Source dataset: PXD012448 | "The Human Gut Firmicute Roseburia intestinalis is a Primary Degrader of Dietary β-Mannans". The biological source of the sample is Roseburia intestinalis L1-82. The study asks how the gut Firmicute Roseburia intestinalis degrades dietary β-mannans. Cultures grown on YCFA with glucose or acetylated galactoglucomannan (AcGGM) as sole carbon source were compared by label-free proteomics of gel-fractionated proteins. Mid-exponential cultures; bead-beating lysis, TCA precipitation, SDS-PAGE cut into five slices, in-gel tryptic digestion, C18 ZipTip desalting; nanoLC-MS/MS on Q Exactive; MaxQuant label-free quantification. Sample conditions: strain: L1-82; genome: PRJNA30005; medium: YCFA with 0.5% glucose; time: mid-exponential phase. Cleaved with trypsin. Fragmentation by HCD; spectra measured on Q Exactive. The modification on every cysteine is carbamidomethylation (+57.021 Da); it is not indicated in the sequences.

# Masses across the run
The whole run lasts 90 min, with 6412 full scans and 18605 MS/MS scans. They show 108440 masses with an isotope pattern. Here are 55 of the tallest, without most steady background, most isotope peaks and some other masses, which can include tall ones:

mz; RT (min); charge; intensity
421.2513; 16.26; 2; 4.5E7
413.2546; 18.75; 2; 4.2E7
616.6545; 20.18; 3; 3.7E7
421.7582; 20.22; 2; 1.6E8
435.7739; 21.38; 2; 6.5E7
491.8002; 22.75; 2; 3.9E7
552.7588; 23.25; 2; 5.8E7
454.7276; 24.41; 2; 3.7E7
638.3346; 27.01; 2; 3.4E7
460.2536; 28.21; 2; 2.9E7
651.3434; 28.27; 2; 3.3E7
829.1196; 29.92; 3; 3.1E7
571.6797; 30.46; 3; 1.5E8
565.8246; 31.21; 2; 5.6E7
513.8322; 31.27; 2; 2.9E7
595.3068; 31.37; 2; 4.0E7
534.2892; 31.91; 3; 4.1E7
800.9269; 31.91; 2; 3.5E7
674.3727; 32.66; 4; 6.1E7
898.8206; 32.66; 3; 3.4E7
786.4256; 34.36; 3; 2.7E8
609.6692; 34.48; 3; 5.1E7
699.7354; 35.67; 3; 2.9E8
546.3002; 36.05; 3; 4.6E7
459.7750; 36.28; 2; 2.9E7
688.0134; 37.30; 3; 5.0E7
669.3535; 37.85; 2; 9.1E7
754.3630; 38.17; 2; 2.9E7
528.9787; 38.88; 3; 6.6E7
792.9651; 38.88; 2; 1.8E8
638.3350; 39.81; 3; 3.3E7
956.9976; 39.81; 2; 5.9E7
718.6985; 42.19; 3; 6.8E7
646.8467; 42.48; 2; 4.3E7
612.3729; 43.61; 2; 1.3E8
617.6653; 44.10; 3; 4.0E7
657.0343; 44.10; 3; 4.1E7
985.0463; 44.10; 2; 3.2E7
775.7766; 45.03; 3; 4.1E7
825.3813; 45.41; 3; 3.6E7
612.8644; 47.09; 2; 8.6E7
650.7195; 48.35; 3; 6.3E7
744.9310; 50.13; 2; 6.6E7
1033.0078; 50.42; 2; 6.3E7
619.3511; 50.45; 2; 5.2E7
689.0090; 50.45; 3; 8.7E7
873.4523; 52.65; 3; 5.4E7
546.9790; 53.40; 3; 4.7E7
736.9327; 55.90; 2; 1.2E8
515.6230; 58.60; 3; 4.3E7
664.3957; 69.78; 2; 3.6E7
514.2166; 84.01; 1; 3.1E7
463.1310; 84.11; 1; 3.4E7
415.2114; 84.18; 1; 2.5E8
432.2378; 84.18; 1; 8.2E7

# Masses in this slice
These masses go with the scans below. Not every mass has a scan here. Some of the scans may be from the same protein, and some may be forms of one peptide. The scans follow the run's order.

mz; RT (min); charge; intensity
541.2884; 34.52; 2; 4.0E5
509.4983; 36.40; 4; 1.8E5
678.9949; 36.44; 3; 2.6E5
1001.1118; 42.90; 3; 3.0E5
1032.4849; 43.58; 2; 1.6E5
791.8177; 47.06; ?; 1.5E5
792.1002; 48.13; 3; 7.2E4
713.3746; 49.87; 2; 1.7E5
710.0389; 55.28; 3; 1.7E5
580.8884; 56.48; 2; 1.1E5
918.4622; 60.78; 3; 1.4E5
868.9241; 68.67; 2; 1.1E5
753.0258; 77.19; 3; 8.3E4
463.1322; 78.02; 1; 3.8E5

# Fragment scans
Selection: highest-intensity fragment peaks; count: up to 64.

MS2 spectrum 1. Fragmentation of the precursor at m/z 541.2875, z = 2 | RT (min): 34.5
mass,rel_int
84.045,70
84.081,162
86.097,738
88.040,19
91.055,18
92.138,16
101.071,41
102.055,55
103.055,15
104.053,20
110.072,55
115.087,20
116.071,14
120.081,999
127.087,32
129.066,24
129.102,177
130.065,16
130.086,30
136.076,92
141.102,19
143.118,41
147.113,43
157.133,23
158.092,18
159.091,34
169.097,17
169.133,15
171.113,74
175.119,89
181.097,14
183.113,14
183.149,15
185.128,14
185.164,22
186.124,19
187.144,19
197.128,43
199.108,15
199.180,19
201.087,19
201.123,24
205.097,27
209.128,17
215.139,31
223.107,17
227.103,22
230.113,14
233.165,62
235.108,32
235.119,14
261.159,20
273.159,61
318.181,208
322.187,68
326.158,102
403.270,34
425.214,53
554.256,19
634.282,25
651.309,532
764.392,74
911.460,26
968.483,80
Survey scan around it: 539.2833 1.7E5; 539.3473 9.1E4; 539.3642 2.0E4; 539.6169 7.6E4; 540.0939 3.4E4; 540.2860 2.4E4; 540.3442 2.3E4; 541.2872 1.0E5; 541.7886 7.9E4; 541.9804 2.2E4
Likeliest peptide: LGFLPESYR [0.99]
Fragment annotation: 84.045 [Imm-E-H2O]; 86.097 [Imm-L/I]; 102.055 [Imm-E]; 120.081 [Imm-F]; 136.076 [Imm-Y]; 143.118 [a2]; 158.092 [y1-NH3]; 171.113 [b2]; 175.119 [y1]; 199.108 [internal PE-CO]; 205.097 [internal GF]; 227.103 [internal PE]; 233.165 [internal FL-CO]; 261.159 [internal FL]; 318.181 [b3]; 326.158 [y5 2+]; 425.214 [y3]; 554.256 [y4]; 634.282 [y5-NH3]; 651.309 [y5]; 764.392 [y6]; 911.460 [y7]; 968.483 [y8]

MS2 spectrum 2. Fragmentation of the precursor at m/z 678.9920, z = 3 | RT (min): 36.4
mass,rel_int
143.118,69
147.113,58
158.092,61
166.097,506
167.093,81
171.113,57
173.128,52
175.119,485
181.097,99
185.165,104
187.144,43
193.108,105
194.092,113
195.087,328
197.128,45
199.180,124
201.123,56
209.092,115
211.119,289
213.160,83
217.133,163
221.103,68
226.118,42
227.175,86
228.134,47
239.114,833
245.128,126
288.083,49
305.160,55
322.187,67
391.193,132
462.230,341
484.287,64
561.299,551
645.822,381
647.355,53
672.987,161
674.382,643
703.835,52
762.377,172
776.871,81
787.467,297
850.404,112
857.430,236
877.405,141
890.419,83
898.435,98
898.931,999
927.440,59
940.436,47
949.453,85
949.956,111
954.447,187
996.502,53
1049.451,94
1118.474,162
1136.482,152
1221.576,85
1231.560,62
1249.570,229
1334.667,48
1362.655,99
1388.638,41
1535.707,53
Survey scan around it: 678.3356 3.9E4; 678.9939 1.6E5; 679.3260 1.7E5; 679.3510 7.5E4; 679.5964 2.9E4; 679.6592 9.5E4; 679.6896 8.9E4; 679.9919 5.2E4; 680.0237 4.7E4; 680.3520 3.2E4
Likeliest peptide: HTPFFN(+0.98)NYRPQFYFR [0.98]
Fragment annotation: 158.092 [y1-NH3]; 175.119 [y1]; 211.119 [a2]; 221.103 [b2-H2O]; 239.114 [b2]; 305.160 [y2-NH3]; 322.187 [y2]; 645.822 [y9 2+]; 672.987 [precursor-H2O 3+]; 776.871 [y11 2+]; 850.404 [y12 2+]; 857.430 [y6]; 890.419 [y13-NH3 2+]; 898.931 [y13 2+]; 949.453 [y14 2+]; 949.956 [y14 2+ M+1]; 996.502 [y7-NH3]; 1388.638 [y10-NH3]; 1535.707 [y11-NH3]

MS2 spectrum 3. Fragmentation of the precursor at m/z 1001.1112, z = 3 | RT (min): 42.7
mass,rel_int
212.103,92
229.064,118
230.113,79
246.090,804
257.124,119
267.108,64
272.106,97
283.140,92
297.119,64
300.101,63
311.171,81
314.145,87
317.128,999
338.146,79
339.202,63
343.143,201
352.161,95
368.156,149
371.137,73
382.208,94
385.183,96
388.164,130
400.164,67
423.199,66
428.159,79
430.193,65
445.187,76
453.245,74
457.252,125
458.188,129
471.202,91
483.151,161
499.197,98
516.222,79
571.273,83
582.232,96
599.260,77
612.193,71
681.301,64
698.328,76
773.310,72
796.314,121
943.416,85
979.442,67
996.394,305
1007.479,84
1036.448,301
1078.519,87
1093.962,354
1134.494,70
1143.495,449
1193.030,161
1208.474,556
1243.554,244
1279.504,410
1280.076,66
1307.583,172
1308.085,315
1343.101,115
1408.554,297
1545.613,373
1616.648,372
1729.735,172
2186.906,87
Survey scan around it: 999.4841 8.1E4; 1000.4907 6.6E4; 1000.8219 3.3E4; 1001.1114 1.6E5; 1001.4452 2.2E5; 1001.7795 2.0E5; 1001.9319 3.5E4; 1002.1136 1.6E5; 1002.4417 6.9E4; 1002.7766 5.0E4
Likeliest peptide: no peptide assigned

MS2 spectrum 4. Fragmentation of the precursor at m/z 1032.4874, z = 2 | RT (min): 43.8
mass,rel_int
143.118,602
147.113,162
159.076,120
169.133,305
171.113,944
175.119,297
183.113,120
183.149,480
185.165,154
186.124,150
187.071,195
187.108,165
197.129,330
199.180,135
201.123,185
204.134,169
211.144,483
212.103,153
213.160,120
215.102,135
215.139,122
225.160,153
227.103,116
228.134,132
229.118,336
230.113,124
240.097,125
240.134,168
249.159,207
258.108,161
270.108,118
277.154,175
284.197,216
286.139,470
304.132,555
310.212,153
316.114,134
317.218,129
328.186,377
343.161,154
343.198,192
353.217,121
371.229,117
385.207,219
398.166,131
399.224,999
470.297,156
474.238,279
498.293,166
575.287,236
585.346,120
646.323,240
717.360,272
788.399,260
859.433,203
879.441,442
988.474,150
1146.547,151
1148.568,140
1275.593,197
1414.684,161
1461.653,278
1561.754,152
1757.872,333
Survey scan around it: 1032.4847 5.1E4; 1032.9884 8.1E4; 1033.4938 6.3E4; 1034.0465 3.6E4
Likeliest peptide: no reliable match

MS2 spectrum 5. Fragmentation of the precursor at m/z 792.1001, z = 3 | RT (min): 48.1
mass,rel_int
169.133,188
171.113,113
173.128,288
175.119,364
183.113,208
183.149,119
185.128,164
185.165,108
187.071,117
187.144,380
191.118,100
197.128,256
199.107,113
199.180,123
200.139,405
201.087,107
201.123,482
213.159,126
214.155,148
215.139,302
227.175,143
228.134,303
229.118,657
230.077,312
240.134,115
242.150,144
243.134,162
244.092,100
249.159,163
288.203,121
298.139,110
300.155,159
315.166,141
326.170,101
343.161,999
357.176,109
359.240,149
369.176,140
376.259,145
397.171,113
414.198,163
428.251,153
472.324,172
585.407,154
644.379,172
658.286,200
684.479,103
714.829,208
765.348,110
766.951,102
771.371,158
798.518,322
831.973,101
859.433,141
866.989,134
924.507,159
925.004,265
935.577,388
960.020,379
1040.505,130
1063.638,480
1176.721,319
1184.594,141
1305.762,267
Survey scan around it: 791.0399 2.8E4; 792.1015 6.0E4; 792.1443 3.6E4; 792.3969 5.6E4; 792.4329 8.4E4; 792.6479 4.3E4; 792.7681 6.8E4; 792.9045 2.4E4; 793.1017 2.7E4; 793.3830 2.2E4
Likeliest peptide: IDNLADAENLEIQHNVILALR [0.99]
Fragment annotation: 175.119 [y1]; 185.128 [internal LA]; 185.165 [internal VI-CO]; 187.071 [internal AD]; 199.180 [internal IL-CO]; 200.139 [internal NL-CO]; 201.087 [internal AE]; 201.123 [a2]; 213.159 [internal VI]; 214.155 [internal IQ-CO]; 215.139 [internal LE-CO]; 227.175 [internal IL]; 228.134 [internal NL]; 229.118 [b2]; 230.077 [internal DN]; 242.150 [internal IQ]; 243.134 [internal LE]; 244.092 [internal EN]; 288.203 [y2]; 300.155 [internal LAD]; 315.166 [a3]; 343.161 [b3]; 357.176 [internal ENL]; 359.240 [y3]; 414.198 [internal DNLA]; 472.324 [y4]; 585.407 [y5]; 644.379 [y11-H2O 2+]; 684.479 [y6]; 766.951 [y13 2+]; 798.518 [y7]; 866.989 [y15 2+]; 924.507 [y16 2+]; 925.004 [y16 2+ M+1]; 935.577 [y8]; 960.020 [y17 2+]; 1063.638 [y9]; 1176.721 [y10]; 1305.762 [y11]

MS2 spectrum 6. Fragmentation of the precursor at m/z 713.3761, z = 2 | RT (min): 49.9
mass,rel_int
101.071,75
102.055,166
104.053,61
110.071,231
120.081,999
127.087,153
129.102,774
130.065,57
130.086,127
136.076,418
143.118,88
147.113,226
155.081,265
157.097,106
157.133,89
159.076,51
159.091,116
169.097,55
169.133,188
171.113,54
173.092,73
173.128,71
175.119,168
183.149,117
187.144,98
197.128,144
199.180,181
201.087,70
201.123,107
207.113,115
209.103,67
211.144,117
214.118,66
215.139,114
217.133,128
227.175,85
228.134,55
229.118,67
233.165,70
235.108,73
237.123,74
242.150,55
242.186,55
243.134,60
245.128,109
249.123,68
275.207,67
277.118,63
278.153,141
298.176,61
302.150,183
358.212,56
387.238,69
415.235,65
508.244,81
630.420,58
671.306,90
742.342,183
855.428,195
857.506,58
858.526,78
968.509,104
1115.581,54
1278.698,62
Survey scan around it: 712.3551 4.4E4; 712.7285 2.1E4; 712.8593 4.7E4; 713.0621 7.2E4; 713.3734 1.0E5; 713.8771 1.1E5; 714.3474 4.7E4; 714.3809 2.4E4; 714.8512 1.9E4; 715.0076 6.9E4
Likeliest peptide: GVGPFLLAYTEMK [0.99]
Fragment annotation: 102.055 [Imm-E]; 104.053 [Imm-M]; 120.081 [Imm-F]; 127.087 [internal GP-CO]; 129.102 [a2]; 130.086 [y1-NH3]; 136.076 [Imm-Y]; 147.113 [y1]; 155.081 [internal GP]; 157.097 [b2]; 199.180 [internal LL-CO]; 207.113 [internal AY-CO]; 214.118 [b3]; 217.133 [internal PF-CO]; 227.175 [internal LL]; 235.108 [internal AY]; 245.128 [internal PF]; 278.153 [y2]; 302.150 [internal GPF]; 358.212 [internal PFL]; 415.235 [internal GPFL]; 508.244 [y4]; 671.306 [y5]; 742.342 [y6]; 855.428 [y7]; 968.509 [y8]; 1115.581 [y9]

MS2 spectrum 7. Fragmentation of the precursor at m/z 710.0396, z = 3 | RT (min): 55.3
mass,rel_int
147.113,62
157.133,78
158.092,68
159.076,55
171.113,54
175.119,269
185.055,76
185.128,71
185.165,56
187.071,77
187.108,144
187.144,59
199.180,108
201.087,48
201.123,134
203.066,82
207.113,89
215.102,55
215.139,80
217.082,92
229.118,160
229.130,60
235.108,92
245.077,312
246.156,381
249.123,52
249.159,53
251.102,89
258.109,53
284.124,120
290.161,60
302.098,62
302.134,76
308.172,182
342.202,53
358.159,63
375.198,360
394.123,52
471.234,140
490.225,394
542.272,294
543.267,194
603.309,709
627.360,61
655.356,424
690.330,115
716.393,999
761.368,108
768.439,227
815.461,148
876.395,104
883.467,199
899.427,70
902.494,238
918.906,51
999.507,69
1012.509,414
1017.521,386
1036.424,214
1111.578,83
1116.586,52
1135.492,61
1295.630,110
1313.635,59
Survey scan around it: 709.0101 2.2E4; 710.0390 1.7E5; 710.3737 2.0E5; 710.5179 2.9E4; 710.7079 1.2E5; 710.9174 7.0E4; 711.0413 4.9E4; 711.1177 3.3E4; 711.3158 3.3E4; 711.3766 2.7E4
Likeliest peptide: GLHYAIIDEVDSVLIDEAR [0.99]
Fragment annotation: 157.133 [internal AI-CO]; 158.092 [y1-NH3]; 171.113 [b2]; 175.119 [y1]; 185.055 [internal DS-H2O]; 185.128 [internal AI]; 187.108 [internal SV]; 201.087 [internal EA]; 201.123 [internal ID-CO]; 203.066 [internal DS]; 207.113 [internal YA-CO]; 215.102 [internal VD]; 217.082 [internal DE-CO]; 229.118 [internal ID]; 229.130 [y2-NH3]; 235.108 [internal YA]; 245.077 [internal DE]; 246.156 [y2]; 284.124 [internal VDS-H2O]; 290.161 [b3-H2O]; 302.134 [internal VDS]; 308.172 [b3]; 342.202 [internal IID]; 358.159 [internal IDE]; 375.198 [y3]; 471.234 [b4]; 490.225 [y4]; 542.272 [b5]; 603.309 [y5]; 627.360 [a6]; 655.356 [b6]; 716.393 [y6]; 768.439 [b7]; 815.461 [y7]; 883.467 [b8]; 902.494 [y8]; 999.507 [y9-H2O]; 1012.509 [b9]; 1017.521 [y9]; 1111.578 [b10]; 1116.586 [y10]; 1295.630 [b12-H2O]; 1313.635 [b12]

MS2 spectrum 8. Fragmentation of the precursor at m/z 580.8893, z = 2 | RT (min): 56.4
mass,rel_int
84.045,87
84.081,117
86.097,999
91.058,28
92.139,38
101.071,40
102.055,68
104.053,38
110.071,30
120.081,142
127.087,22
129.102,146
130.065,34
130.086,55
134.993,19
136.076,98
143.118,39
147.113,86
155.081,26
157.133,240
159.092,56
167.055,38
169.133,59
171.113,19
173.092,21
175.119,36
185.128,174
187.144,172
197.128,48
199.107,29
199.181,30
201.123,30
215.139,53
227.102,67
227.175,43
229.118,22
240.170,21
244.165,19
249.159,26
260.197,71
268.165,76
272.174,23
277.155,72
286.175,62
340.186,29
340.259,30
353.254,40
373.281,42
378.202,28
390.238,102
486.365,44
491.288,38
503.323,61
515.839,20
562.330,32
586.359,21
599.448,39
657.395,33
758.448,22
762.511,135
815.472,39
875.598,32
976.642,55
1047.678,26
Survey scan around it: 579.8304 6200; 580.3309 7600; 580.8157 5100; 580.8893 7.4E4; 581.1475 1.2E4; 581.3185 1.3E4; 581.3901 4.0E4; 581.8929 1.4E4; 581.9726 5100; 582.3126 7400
Likeliest peptide: LATIYLLLLK [0.99]
Fragment annotation: 84.081 [Imm-K-NH3]; 86.097 [Imm-L/I]; 129.102 [y1-H2O]; 130.086 [y1-NH3]; 136.076 [Imm-Y]; 147.113 [y1]; 155.081 [internal AT-H2O]; 157.133 [a2]; 173.092 [internal AT]; 185.128 [b2]; 187.144 [internal TI-CO]; 197.128 [internal TI-H2O]; 199.181 [internal LL-CO]; 215.139 [internal TI]; 227.175 [internal LL]; 249.159 [internal IY-CO]; 260.197 [y2]; 268.165 [b3-H2O]; 277.155 [internal IY]; 286.175 [b3]; 340.259 [internal LLL]; 373.281 [y3]; 378.202 [internal TIY]; 390.238 [internal IYL]; 486.365 [y4]; 491.288 [internal TIYL]; 503.323 [internal IYLL]; 599.448 [y5]; 657.395 [b6-H2O]; 762.511 [y6]; 875.598 [y7]; 976.642 [y8]; 1047.678 [y9]

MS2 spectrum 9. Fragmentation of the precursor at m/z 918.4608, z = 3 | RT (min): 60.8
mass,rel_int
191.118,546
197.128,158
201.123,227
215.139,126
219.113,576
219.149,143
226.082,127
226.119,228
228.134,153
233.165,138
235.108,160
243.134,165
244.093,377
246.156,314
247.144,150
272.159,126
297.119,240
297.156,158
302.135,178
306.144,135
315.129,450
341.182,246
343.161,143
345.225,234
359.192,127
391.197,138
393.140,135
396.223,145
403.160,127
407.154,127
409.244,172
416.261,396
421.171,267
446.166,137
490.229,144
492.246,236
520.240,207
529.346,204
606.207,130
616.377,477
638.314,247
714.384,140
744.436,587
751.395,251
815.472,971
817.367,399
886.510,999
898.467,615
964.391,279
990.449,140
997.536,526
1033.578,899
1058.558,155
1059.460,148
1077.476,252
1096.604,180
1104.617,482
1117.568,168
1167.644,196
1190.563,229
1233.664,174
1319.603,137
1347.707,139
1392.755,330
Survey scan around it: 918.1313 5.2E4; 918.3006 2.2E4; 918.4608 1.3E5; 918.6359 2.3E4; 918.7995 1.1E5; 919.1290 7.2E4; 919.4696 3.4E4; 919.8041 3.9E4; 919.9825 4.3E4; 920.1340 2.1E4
Likeliest peptide: no reliable match

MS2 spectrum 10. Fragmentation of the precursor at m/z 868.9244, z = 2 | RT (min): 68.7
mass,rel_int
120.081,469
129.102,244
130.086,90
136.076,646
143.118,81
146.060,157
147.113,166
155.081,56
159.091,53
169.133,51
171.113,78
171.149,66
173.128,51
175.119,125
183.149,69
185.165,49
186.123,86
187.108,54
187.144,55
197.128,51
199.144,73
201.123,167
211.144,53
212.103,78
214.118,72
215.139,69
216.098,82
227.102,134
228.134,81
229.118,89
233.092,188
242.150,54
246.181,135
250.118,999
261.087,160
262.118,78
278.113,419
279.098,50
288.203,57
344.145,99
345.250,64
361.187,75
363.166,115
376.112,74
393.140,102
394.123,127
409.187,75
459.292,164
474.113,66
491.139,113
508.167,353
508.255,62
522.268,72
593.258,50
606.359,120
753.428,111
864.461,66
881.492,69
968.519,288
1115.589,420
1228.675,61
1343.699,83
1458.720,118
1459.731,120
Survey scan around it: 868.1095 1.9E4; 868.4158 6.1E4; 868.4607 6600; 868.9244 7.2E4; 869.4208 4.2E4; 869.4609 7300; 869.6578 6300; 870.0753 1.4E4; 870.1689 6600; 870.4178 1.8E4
Likeliest peptide: NYDDIFSQFFNVVK picked at isotope +1 [0.99]
Fragment annotation: 120.081 [Imm-F]; 129.102 [y1-H2O]; 130.086 [y1-NH3]; 136.076 [Imm-Y]; 147.113 [y1]; 171.149 [internal VV-CO]; 186.123 [internal NV-CO]; 199.144 [internal VV]; 201.123 [internal DI-CO]; 214.118 [internal NV]; 216.098 [internal SQ]; 229.118 [internal DI]; 246.181 [y2]; 250.118 [a2]; 261.087 [b2-NH3]; 262.118 [internal FN]; 278.113 [b2]; 279.098 [internal YD]; 344.145 [internal DDI]; 345.250 [y3]; 361.187 [internal FNV]; 363.166 [internal FSQ]; 376.112 [b3-NH3]; 393.140 [b3]; 394.123 [internal YDD]; 409.187 [internal FFN]; 459.292 [y4]; 491.139 [b4-NH3]; 508.167 [b4]; 508.255 [internal FFNV]; 606.359 [y5]; 753.428 [y6]; 864.461 [y7-NH3]; 881.492 [y7]; 968.519 [y8]; 1115.589 [y9]; 1228.675 [y10]; 1343.699 [y11]; 1458.720 [y12]; 1459.731 [y12 M+1]

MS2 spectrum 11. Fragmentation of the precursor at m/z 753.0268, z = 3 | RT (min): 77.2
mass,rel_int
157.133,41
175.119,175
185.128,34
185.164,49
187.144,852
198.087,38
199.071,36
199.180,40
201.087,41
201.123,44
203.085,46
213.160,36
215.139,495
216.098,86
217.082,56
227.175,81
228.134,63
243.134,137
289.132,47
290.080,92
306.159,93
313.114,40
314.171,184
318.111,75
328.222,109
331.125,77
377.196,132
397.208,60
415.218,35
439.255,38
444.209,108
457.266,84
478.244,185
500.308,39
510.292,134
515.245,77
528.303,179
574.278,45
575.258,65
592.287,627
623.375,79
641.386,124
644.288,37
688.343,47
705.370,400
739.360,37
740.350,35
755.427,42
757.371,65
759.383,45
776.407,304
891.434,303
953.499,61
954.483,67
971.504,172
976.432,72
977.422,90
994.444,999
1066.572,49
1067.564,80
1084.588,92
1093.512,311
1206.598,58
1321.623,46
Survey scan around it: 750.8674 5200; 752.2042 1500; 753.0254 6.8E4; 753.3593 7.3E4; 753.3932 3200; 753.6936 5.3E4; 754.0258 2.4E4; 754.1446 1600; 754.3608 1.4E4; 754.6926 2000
Likeliest peptide: unidentified

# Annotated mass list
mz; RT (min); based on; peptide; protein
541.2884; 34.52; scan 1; LGFLPESYR; yteR
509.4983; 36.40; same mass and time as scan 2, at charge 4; HTPFFN(+0.98)NYRPQFYFR; tuf
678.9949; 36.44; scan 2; HTPFFN(+0.98)NYRPQFYFR; tuf
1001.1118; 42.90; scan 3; not assigned; -
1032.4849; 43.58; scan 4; not assigned; -
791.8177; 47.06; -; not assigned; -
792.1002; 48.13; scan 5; IDNLADAENLEIQHNVILALR; secA
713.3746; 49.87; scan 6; GVGPFLLAYTEMK; yteR
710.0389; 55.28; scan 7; GLHYAIIDEVDSVLIDEAR; secA
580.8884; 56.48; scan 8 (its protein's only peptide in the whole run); LATIYLLLLK; DUF4194 domain-containing protein (A0AAQ2UBR2) (rests on one peptide)
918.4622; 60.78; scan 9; not assigned; -
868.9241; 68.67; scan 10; NYDDIFSQFFNVVK picked at isotope +1; yteR
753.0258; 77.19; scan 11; not assigned; -
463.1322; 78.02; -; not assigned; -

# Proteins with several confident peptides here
- Scans 1, 6 and 10: 3 peptides of Unsaturated rhamnogalacturonyl hydrolase YteR (yteR, A0AAQ2UBL2). These scans cover residues 163-176, 292-300 and 359-371 of its 375 residues.
- Scans 5 and 7: 2 peptides of Protein translocase subunit SecA (secA, C7G9M9). These scans cover residues 200-218 and 295-315 of its 856 residues.